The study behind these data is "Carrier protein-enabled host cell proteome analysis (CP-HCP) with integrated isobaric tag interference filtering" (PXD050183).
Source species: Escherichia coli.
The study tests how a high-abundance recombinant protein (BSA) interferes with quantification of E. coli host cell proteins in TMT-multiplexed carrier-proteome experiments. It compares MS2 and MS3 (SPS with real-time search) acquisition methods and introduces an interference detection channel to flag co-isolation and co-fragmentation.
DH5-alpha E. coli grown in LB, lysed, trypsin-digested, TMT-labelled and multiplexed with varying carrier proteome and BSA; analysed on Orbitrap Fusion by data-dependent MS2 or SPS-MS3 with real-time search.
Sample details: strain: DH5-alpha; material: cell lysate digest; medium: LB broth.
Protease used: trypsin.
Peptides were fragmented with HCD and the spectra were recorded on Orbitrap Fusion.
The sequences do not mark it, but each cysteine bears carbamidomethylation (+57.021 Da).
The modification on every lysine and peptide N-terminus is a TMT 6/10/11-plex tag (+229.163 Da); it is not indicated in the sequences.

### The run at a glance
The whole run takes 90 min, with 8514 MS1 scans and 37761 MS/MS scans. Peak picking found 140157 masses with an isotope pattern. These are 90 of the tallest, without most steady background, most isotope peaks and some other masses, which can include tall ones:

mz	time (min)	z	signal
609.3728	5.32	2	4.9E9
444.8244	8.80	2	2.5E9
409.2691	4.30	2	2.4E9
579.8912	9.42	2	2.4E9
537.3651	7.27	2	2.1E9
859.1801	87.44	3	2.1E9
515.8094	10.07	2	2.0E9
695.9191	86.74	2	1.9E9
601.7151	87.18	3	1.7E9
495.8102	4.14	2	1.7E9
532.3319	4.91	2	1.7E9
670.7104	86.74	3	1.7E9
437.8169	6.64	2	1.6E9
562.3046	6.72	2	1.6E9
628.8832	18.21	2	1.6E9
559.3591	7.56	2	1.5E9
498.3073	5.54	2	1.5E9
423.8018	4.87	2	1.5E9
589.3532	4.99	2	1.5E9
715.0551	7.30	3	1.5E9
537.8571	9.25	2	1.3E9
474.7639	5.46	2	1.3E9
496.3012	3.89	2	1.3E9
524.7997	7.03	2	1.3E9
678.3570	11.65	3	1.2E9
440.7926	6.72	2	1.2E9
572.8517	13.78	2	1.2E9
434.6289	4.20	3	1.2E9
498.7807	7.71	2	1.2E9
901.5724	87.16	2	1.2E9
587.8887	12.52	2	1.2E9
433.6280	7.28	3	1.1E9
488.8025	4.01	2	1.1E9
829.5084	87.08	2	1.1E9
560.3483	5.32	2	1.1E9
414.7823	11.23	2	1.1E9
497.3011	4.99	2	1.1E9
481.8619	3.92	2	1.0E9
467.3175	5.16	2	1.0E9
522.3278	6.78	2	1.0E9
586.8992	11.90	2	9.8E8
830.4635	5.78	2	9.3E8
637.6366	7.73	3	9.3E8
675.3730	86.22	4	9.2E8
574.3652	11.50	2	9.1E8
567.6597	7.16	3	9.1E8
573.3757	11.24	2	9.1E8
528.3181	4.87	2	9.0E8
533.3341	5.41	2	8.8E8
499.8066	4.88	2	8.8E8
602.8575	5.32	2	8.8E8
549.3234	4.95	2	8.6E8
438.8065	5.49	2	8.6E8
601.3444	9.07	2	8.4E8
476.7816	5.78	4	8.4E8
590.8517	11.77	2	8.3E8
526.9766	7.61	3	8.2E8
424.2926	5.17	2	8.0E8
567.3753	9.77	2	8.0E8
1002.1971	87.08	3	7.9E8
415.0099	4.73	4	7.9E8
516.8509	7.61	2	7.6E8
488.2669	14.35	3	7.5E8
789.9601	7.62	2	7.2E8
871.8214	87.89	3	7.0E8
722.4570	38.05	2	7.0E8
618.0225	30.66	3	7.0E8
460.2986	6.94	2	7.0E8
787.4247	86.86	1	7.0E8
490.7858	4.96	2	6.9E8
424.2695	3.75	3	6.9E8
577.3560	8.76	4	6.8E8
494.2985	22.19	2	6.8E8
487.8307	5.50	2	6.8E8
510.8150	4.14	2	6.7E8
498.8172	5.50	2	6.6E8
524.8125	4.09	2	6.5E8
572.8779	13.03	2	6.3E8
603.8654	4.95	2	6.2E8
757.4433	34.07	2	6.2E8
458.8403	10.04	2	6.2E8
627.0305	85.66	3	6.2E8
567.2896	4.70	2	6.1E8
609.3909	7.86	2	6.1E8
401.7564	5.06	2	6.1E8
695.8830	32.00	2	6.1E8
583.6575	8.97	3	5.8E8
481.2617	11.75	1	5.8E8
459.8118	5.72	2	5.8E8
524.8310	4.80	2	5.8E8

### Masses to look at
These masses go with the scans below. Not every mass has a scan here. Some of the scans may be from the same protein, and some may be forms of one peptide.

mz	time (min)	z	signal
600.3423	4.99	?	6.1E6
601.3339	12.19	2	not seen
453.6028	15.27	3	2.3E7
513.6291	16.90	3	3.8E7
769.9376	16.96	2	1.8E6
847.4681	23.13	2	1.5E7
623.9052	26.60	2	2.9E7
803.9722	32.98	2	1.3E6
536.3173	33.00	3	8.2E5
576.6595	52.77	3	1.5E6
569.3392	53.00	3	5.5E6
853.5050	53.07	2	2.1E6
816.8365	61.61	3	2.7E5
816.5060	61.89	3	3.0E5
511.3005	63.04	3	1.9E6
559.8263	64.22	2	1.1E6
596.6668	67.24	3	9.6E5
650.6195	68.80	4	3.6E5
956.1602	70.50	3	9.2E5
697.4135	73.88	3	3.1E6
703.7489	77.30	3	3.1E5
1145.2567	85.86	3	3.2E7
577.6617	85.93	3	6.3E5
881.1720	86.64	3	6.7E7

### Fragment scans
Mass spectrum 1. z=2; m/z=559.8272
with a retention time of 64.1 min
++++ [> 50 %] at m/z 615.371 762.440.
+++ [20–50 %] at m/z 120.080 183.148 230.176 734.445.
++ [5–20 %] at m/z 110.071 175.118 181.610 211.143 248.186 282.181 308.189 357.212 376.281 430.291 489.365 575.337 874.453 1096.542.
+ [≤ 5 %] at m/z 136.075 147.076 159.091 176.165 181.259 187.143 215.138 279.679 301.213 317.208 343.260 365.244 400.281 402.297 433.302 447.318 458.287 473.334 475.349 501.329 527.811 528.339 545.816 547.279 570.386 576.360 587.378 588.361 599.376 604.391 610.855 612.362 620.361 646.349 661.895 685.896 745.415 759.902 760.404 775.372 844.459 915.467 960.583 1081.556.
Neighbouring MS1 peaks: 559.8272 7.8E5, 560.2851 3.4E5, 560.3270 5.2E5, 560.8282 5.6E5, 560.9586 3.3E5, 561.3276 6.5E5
First choice: SIAGGFPLAG [secure, 98%]
From: 4-aminobutyrate aminotransferase GabT (gabT, P22256)
Peak assignments: 762.440 [b6]; 615.371 [b5]; 120.080 [Imm-F]; 734.445 [a6]; 357.212 [y4]; 430.291 [b2]; 501.329 [b3]; 402.297 [a2]; 147.076 [y2]; 587.378 [a5]; 317.208 [b1]; 473.334 [a3]

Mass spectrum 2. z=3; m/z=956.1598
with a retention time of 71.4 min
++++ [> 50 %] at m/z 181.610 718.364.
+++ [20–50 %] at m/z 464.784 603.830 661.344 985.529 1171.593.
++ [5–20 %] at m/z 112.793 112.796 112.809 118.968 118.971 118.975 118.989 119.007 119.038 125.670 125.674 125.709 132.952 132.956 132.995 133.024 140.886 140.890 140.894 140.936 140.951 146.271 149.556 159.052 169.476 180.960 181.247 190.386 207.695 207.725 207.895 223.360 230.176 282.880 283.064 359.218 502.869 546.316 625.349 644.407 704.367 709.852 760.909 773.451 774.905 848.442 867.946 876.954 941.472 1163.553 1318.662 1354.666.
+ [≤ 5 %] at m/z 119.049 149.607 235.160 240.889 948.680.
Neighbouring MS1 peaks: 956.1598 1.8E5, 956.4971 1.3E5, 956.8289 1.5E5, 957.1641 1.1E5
First choice: EKPDYDDNLFGEPDEGIVISR [secure, 99%]
From: Small ribosomal subunit biogenesis GTPase RsgA (rsgA, Q8XDP1)
Peak assignments: 718.364 [b8++]; 661.344 [b7++]; 464.784 [b4++]; 985.529 [y9]; 603.830 [b6++]; 1171.593 [y11]; 773.451 [y7]; 709.852 [b8-NH3++]; 774.905 [b9++]; 1318.662 [y12]; 876.954 [b11++]; 941.472 [b12++]; 644.407 [y6]; 848.442 [b10++]; 546.316 [b5++]; 359.218 [b1]; 867.946 [b11-H2O++]

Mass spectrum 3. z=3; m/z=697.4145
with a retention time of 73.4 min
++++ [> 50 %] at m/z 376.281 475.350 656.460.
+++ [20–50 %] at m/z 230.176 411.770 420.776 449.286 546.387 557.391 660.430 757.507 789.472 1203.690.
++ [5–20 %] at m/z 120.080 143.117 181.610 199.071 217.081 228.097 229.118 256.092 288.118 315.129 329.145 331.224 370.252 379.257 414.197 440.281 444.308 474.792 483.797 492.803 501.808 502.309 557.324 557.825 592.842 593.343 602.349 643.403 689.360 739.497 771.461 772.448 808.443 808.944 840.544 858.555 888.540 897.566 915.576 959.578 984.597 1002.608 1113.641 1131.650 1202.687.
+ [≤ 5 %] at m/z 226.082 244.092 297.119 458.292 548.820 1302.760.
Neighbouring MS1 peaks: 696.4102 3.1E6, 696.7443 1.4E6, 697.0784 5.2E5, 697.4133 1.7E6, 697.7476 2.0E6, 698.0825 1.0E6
First choice: TLLVTTGSEAVENAVK [secure, 99%]
From: 4-aminobutyrate aminotransferase GabT (gabT, P22256)
Peak assignments: 376.281 [y1]; 475.350 [y2]; 656.460 [b4]; 557.391 [b3]; 660.430 [y4]; 789.472 [y5]; 757.507 [b5]; 546.387 [y3]; 1203.690 [b10 isotope]; 444.308 [b2]; 1202.687 [b10]; 915.576 [b7]; 984.597 [b8-H2O]; 888.540 [y6]; 1131.650 [b9]; 858.555 [b6]; 772.448 [y5-NH3]; 199.071 [int. SE-H2O]; 1002.608 [b8]; 840.544 [b6-H2O]; 739.497 [b5-H2O]; 771.461 [y5-H2O]; 217.081 [int. SE]; 331.224 [b1]; 315.129 [int. ENA]; 897.566 [b7-H2O]; 643.403 [y4-NH3]; 959.578 [y7]; 229.118 [int. VE]; 288.118 [int. SEA]; 1113.641 [b9-H2O]; 297.119 [int. ENA-H2O]; 244.092 [int. EN]; 226.082 [int. EN-H2O]

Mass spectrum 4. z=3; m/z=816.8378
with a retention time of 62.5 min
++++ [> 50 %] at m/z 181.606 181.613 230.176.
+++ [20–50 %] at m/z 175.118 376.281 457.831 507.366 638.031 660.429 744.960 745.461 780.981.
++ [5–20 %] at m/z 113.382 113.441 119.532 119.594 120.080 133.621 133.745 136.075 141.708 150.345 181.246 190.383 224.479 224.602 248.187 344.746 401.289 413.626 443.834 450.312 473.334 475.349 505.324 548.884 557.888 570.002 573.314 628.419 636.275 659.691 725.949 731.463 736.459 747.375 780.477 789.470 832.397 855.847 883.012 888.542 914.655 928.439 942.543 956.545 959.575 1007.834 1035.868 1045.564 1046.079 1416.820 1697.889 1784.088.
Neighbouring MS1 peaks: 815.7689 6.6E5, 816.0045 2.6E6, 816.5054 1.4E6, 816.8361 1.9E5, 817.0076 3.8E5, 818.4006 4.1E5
First choice: KTLLVTTGSEAVENAVK picked at isotope +1 [secure, 99%]
From: 4-aminobutyrate aminotransferase GabT (gabT, P22256)
Peak assignments: 376.281 [y1]; 457.831 [b4++]; 780.981 [b11++ isotope]; 507.366 [b5++]; 660.429 [y4]; 745.461 [b10++ isotope]; 744.960 [b10++]; 942.543 [y7-NH3]; 557.888 [b6++]; 789.470 [y5]; 401.289 [b3++]; 344.746 [b2++]; 780.477 [b11++]; 888.542 [y6]; 736.459 [b10-NH3++]; 475.349 [y2]; 959.575 [y7]; 548.884 [b6-H2O++]; 914.655 [b4]; 628.419 [b8-NH3++]

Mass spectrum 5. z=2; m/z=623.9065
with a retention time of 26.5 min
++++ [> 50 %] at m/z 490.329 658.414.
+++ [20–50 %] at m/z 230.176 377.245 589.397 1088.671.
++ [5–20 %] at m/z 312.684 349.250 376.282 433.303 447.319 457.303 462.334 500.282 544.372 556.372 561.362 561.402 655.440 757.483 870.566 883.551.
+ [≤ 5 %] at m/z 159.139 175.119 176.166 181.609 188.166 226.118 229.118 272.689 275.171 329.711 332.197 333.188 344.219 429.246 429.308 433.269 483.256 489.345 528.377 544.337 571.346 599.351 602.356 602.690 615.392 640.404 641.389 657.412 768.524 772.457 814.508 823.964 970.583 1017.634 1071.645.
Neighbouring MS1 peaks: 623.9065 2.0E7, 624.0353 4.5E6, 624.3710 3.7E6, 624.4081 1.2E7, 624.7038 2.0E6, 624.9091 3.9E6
First choice: none found

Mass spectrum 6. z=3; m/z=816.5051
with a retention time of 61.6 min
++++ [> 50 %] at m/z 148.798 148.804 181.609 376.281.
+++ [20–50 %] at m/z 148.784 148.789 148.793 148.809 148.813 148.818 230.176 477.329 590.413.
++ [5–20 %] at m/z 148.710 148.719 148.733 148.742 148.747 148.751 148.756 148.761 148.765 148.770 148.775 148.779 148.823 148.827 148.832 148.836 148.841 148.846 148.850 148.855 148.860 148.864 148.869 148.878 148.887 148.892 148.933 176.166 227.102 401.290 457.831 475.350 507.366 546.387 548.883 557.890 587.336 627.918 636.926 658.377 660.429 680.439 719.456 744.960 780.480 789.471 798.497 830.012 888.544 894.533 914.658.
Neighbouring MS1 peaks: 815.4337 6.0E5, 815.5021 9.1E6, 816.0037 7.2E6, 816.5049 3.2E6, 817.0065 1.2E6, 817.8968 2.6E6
Compared with scan 3, this peptide measures about 357.27 Da heavier. The peaks in common include scan 3's y1, y2, y3, y4, y5 and y6. Moved by the same mass: that scan's b3 to 914.658 (b4 here).
First choice: KTLLVTTGSEAVENAVK [secure, 99%]
From: 4-aminobutyrate aminotransferase GabT (gabT, P22256)
Peak assignments: 376.281 [y1]; 780.480 [b11++]; 457.831 [b4++]; 680.439 [b9++]; 475.350 [y2]; 744.960 [b10++]; 401.290 [b3++]; 557.890 [b6++]; 507.366 [b5++]; 789.471 [y5]; 660.429 [y4]; 627.918 [b8-H2O++]; 914.658 [b4]; 888.544 [y6]; 546.387 [y3]; 636.926 [b8++]; 548.883 [b6-H2O++]; 830.012 [b12++]; 894.533 [b13++]

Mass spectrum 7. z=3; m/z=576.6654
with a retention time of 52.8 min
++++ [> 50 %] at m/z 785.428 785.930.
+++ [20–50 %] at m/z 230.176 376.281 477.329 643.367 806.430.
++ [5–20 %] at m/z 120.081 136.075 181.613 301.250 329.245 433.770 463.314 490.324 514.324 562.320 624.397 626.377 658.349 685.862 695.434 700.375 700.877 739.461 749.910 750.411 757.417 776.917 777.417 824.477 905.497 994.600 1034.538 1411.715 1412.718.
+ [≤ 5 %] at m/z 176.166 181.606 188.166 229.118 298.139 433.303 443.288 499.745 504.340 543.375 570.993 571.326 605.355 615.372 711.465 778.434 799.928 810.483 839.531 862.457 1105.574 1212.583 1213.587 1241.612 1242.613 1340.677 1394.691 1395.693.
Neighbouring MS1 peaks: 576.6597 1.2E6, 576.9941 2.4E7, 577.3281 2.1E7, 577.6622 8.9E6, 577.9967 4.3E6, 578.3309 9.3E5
First choice: none found

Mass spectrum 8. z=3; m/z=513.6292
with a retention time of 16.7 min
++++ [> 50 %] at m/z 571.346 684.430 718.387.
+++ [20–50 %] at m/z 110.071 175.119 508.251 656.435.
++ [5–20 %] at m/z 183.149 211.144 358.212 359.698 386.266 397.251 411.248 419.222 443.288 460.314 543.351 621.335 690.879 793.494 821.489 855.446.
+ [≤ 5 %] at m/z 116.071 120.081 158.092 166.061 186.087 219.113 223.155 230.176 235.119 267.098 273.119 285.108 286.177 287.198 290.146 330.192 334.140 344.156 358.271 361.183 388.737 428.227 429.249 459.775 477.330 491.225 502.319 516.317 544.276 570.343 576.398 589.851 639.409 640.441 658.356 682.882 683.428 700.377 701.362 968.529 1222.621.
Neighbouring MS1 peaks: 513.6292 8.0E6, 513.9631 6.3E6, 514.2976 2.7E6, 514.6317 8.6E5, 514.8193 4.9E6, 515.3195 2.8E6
First choice: GVGQIHPIFADR [secure, 99%]
From: 4-aminobutyrate aminotransferase GabT (gabT, P22256)
Peak assignments: 571.346 [b4]; 718.387 [y6]; 684.430 [b5]; 110.071 [Imm-H]; 508.251 [y4]; 656.435 [a5]; 175.119 [y1]; 183.149 [int. PI-CO]; 621.335 [y5]; 443.288 [b3]; 411.248 [b6++]; 211.144 [int. PI]; 359.698 [y6++]; 855.446 [y7]; 386.266 [b2]; 821.489 [b6]; 358.212 [int. PIF]; 419.222 [y7-H2O++]; 793.494 [a6]; 491.225 [y4-NH3]; 701.362 [y6-NH3]; 273.119 [y2-NH3]; 361.183 [y3]; 544.276 [int. PIFAD]; 428.227 [y7++]; 358.271 [a2]; 158.092 [y1-NH3]; 516.317 [b8++]; 344.156 [y3-NH3]; 235.119 [int. HP]; 700.377 [y6-H2O]; 429.249 [int. PIFA]; 334.140 [int. FAD]; 186.087 [int. GQ]; 459.775 [b7++]; 120.081 [Imm-F]; 290.146 [y2]; 589.851 [b9++]; 219.113 [int. FA]; 682.882 [b11++]; 968.529 [y8]

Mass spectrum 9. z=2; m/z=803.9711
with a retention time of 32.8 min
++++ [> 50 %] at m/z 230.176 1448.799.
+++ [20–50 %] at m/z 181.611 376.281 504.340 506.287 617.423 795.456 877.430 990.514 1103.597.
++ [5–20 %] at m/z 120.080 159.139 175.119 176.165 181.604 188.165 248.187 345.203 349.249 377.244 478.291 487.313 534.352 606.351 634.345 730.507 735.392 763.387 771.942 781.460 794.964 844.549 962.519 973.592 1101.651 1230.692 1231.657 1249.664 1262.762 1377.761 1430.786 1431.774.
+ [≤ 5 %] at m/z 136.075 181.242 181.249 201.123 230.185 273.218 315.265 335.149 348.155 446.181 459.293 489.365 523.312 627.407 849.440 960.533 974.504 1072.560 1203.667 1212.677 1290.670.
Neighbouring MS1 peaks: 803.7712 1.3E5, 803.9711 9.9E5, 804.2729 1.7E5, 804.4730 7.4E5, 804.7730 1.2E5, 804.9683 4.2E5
First choice: FEQENLLQK [secure, 99%]
From: 4-aminobutyrate aminotransferase GabT (gabT, P22256)
Peak assignments: 376.281 [y1]; 990.514 [b6]; 877.430 [b5]; 504.340 [y2]; 1103.597 [b7]; 795.456 [precursor-NH3++]; 506.287 [b2]; 617.423 [y3]; 763.387 [b4]; 377.244 [b1]; 844.549 [y5]; 1231.657 [b8]; 634.345 [b3]; 962.519 [a6]; 1230.692 [y8]; 349.249 [a1]; 730.507 [y4]; 973.592 [y6]; 1101.651 [y7]; 478.291 [a2]; 735.392 [a4]; 794.964 [precursor-H2O++]; 606.351 [a3]; 487.313 [y2-NH3]; 120.080 [Imm-F]; 1212.677 [y8-H2O]; 849.440 [a5]; 1203.667 [a8]

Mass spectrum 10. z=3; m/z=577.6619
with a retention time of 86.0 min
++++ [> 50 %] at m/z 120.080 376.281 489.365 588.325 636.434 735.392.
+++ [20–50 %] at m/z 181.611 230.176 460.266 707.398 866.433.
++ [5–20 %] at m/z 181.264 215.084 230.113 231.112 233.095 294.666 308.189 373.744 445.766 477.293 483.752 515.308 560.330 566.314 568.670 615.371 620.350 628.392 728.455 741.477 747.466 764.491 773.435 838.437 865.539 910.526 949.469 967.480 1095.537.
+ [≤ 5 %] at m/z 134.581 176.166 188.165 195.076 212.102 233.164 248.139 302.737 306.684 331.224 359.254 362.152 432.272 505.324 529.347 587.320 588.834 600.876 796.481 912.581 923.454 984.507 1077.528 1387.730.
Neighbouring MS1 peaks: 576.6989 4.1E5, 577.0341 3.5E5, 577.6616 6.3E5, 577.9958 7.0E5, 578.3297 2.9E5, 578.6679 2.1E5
First choice: TEQFMTQFLK [secure, 99%]
From: Thiosulfate-binding protein (cysP, P16700)
Peak assignments: 588.325 [b3]; 376.281 [y1]; 735.392 [b4]; 489.365 [y2]; 636.434 [y3]; 120.080 [Imm-F]; 707.398 [a4]; 460.266 [b2]; 866.433 [b5]; 560.330 [a3]; 865.539 [y5]; 747.466 [y4-NH3]; 230.113 [int. TQ]; 949.469 [b6-H2O]; 764.491 [y4]; 215.084 [int. MT-H2O]; 967.480 [b6]; 838.437 [a5]; 1095.537 [b7]; 233.095 [int. MT]; 331.224 [b1]; 212.102 [int. TQ-H2O]; 1077.528 [b7-H2O]; 359.254 [y1-NH3]; 432.272 [a2]

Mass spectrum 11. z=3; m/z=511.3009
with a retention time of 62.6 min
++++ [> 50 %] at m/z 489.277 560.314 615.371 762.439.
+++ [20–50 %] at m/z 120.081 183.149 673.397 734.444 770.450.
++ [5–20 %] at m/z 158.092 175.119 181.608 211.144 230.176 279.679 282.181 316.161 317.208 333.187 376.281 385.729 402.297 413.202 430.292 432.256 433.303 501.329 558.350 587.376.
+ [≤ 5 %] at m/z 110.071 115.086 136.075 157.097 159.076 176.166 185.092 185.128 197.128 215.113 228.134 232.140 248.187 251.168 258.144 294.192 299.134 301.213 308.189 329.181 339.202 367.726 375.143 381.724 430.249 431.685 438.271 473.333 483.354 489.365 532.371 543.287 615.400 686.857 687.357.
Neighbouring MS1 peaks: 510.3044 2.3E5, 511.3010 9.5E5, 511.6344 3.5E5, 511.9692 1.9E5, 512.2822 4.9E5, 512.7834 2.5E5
Compared with scan 1, the neutral mass is about 413.24 Da heavier. The peaks in common include that scan's b5 and b6. Shifted by that mass: scan 1's y2 to 560.314 (y6 here), y4 to 770.450 (y8 here).
First choice: SIAGGFPLAGVTGR [secure, 99%]
From: 4-aminobutyrate aminotransferase GabT (gabT, P22256)
Peak assignments: 615.371 [b5]; 560.314 [y6]; 762.439 [b6]; 489.277 [y5]; 120.081 [Imm-F]; 770.450 [y8]; 673.397 [y7]; 183.149 [int. PL-CO]; 211.144 [int. PL]; 316.161 [y3-NH3]; 175.119 [y1]; 385.729 [y8++]; 333.187 [y3]; 432.256 [y4]; 158.092 [y1-NH3]; 282.181 [int. PLA]; 232.140 [y2]; 215.113 [y2-NH3]; 339.202 [int. PLAG]; 228.134 [int. AGV]; 329.181 [int. AGVT]; 258.144 [int. GVT]; 185.128 [int. IA]; 543.287 [y6-NH3]; 159.076 [int. TG]; 157.097 [int. GV]; 438.271 [int. PLAGV]

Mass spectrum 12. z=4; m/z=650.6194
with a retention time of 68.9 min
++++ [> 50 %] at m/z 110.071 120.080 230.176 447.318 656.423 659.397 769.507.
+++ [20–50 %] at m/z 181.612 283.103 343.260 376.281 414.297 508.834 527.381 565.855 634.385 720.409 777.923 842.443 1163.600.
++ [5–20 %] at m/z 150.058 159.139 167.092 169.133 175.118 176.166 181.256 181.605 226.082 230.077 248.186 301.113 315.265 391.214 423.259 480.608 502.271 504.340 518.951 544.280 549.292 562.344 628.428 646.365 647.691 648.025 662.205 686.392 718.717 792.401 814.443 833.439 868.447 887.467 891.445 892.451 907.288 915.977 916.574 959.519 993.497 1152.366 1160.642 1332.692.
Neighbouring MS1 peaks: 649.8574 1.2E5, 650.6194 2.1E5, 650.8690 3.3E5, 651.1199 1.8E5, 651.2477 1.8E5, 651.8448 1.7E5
First choice: IAIELFEDGDHNKPDAK [secure, 99%]
From: 4-aminobutyrate aminotransferase GabT (gabT, P22256)
Peak assignments: 656.423 [b4]; 769.507 [b5]; 659.397 [y4]; 110.071 [Imm-H]; 447.318 [y2]; 120.080 [Imm-F]; 565.855 [y6++]; 527.381 [b3]; 634.385 [y7++]; 720.409 [y9++]; 414.297 [b2]; 842.443 [y11++]; 777.923 [y10++]; 376.281 [y1]; 508.834 [y5++]; 343.260 [b1]; 646.365 [precursor-NH3++++]; 648.025 [b13+++ isotope]; 915.977 [y12++]; 423.259 [y7+++]; 833.439 [y11-H2O++]; 1332.692 [b10]; 916.574 [b6]; 480.608 [y9+++]; 1160.642 [b8]; 518.951 [y10+++]; 647.691 [b13+++]; 562.344 [y3]; 792.401 [b12++]; 628.428 [a4]; 315.265 [a1]

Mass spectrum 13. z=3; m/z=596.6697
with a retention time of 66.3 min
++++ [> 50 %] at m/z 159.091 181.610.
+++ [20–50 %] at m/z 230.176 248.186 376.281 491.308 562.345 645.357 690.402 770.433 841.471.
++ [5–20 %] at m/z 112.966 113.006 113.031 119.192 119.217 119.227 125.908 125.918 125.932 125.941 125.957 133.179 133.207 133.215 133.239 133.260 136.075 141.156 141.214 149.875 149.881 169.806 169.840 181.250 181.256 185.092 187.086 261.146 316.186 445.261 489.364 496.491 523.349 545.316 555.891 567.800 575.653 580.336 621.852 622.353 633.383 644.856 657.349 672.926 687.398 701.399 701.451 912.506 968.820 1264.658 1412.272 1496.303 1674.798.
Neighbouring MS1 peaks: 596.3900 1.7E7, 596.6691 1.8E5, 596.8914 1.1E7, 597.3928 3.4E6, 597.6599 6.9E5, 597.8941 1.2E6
First choice: YTYLAAWGAADK [secure, 99%]
From: Thiosulfate-binding protein (cysP, P16700)
Peak assignments: 159.091 [Imm-W]; 376.281 [y1]; 770.433 [b4]; 690.402 [y5]; 841.471 [b5]; 562.345 [y3]; 491.308 [y2]; 912.506 [b6]; 657.349 [b3]; 136.075 [Imm-Y]; 545.316 [y3-NH3]; 633.383 [y4]

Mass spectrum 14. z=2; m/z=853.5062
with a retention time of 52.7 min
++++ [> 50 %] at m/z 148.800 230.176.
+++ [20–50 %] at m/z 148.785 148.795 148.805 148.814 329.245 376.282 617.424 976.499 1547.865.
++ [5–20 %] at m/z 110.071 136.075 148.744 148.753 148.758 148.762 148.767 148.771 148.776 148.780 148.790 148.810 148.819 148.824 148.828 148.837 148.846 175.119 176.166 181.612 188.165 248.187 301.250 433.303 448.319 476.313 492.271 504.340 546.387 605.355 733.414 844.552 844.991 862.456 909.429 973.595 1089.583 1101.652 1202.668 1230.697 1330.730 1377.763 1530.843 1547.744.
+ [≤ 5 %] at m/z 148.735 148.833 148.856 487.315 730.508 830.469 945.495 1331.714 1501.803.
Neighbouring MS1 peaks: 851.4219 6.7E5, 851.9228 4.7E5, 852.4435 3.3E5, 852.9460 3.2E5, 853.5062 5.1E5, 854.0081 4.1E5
Compared with scan 9, this peptide measures about 99.07 Da heavier. Recurring here: scan 9's y1, y2, y3, y4, y5, y6, y7 and y8. Moved by the same mass: that scan's b1 to 476.313 (b2 here), b2 to 605.355 (b3 here), b3 to 733.414 (b4 here), b4 to 862.456 (b5 here), b5 to 976.499 (b6 here).
First choice: VFEQENLLQK [secure, 99%]
From: 4-aminobutyrate aminotransferase GabT (gabT, P22256)
Peak assignments: 376.282 [y1]; 976.499 [b6]; 617.424 [y3]; 329.245 [b1]; 301.250 [a1]; 1089.583 [b7]; 504.340 [y2]; 1377.763 [y9]; 476.313 [b2]; 862.456 [b5]; 605.355 [b3]; 844.991 [precursor-NH3++]; 1202.668 [b8]; 1230.697 [y8]; 733.414 [b4]; 973.595 [y6]; 448.319 [a2]; 1101.652 [y7]; 1330.730 [b9]; 844.552 [y5]; 730.508 [y4]; 487.315 [y2-NH3]

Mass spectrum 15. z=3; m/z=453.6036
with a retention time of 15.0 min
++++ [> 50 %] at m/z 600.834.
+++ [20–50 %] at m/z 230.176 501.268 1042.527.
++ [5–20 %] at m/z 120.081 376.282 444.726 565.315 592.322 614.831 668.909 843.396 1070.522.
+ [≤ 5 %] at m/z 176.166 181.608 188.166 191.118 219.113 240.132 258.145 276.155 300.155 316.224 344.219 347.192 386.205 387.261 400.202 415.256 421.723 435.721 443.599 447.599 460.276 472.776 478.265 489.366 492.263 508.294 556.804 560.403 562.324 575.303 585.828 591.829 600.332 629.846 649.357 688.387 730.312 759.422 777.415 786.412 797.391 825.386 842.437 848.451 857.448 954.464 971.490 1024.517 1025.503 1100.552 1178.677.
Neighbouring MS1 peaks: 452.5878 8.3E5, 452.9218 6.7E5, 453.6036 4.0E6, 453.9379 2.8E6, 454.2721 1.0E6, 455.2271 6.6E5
First choice: none found

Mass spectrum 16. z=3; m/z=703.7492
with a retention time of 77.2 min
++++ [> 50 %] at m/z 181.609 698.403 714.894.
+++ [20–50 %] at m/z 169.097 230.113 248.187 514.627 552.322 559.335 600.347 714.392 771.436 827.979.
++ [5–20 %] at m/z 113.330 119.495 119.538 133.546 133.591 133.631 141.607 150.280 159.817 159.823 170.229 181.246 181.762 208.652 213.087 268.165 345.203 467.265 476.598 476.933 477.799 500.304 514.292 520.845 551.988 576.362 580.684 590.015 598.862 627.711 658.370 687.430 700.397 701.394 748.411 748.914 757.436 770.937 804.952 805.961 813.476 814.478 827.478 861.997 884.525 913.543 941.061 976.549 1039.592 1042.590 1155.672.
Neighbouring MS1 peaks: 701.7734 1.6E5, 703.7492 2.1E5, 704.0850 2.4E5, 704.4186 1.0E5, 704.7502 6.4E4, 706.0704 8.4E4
First choice: unassigned

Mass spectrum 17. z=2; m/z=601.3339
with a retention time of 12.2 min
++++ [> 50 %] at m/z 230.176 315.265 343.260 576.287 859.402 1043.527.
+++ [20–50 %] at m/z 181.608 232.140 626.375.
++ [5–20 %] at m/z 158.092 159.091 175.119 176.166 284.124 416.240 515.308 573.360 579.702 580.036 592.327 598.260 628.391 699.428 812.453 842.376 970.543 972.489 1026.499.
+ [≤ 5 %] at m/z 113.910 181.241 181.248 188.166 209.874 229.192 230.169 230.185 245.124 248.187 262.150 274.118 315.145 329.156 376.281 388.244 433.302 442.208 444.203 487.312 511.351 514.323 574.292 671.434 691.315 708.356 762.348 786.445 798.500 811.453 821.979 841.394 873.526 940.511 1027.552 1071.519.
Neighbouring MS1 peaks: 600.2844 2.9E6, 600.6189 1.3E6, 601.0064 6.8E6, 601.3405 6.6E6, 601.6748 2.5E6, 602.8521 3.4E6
First choice: IPADWQSR [secure, 99%]
From: Thiosulfate-binding protein (cysP, P16700)
Peak assignments: 859.402 [y7]; 576.287 [y4]; 343.260 [b1]; 315.265 [a1]; 626.375 [b4]; 175.119 [y1]; 159.091 [Imm-W]; 284.124 [int. PAD]; 842.376 [y7-NH3]; 158.092 [y1-NH3]; 812.453 [b5]; 592.327 [precursor-H2O++]; 598.260 [int. PADWQ]; 940.511 [b6]; 262.150 [y2]; 511.351 [b3]; 762.348 [y6]; 691.315 [y5]; 245.124 [y2-NH3]; 315.145 [int. WQ]; 1027.552 [b7]; 841.394 [y7-H2O]; 230.169 [whole tag]

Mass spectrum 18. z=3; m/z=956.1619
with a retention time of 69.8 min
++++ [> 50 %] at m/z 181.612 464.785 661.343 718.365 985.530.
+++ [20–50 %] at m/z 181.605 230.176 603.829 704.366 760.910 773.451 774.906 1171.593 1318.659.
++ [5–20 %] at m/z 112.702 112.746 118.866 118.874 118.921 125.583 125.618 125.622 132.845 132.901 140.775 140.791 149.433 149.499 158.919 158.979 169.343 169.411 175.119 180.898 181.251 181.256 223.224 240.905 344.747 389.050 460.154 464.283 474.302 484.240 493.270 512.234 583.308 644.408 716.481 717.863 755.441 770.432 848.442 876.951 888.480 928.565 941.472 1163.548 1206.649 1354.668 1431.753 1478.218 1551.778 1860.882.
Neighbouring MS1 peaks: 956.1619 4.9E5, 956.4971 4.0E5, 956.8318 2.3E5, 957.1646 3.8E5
Same precursor as scan 2, but 2 min earlier. Shared peaks include scan 2's b10++, b11++, b12++, y6, y7, y9, y11 and y12.
First choice: EKPDYDDNLFGEPDEGIVISR [secure, 99%]
From: Small ribosomal subunit biogenesis GTPase RsgA (rsgA, Q8XDP1)
Peak assignments: 718.365 [b8++]; 661.343 [b7++]; 464.785 [b4++]; 985.530 [y9]; 773.451 [y7]; 774.906 [b9++]; 1171.593 [y11]; 603.829 [b6++]; 1318.659 [y12]; 941.472 [b12++]; 644.408 [y6]; 474.302 [y4]; 512.234 [int. PDEGI]; 928.565 [b4]; 888.480 [y8]; 848.442 [b10++]; 1206.649 [b6]; 175.119 [y1]; 755.441 [y7-H2O]; 1431.753 [y13]; 493.270 [y9++]; 716.481 [b2]; 876.951 [b11++]

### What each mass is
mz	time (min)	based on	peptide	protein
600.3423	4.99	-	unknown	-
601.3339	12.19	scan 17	IPADWQSR	cysP
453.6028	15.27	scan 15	unknown	-
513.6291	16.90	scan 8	GVGQIHPIFADR	gabT
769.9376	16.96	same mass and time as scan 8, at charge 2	GVGQIHPIFADR	gabT
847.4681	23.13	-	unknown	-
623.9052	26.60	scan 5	unknown	-
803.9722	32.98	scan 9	FEQENLLQK	gabT
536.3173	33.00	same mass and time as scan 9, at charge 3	FEQENLLQK	gabT
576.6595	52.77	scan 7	unknown	-
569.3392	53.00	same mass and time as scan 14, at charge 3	VFEQENLLQK	gabT
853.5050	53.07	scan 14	VFEQENLLQK	gabT
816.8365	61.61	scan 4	KTLLVTTGSEAVENAVK picked at isotope +1	gabT
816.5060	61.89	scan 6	KTLLVTTGSEAVENAVK	gabT
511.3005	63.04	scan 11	SIAGGFPLAGVTGR	gabT
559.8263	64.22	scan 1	SIAGGFPLAG	gabT
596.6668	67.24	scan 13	YTYLAAWGAADK	cysP
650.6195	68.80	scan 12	IAIELFEDGDHNKPDAK	gabT
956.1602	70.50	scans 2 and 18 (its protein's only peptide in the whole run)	EKPDYDDNLFGEPDEGIVISR	rsgA (rests on one peptide)
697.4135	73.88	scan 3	TLLVTTGSEAVENAVK	gabT
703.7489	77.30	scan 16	unknown	-
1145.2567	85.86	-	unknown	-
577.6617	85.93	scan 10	TEQFMTQFLK	cysP
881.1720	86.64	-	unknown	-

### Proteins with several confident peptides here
- Scans 1, 3, 4, 6, 8, 9, 11, 12 and 14: 8 peptides of 4-aminobutyrate aminotransferase GabT (gabT, P22256). These scans cover residues 18-29, 104-120, 269-282, 314-323 and 355-371 of its 426 residues.
- Scans 10, 13 and 17: 3 peptides of Thiosulfate-binding protein (cysP, P16700). These scans cover residues 103-110, 160-171 and 180-189 of its 338 residues.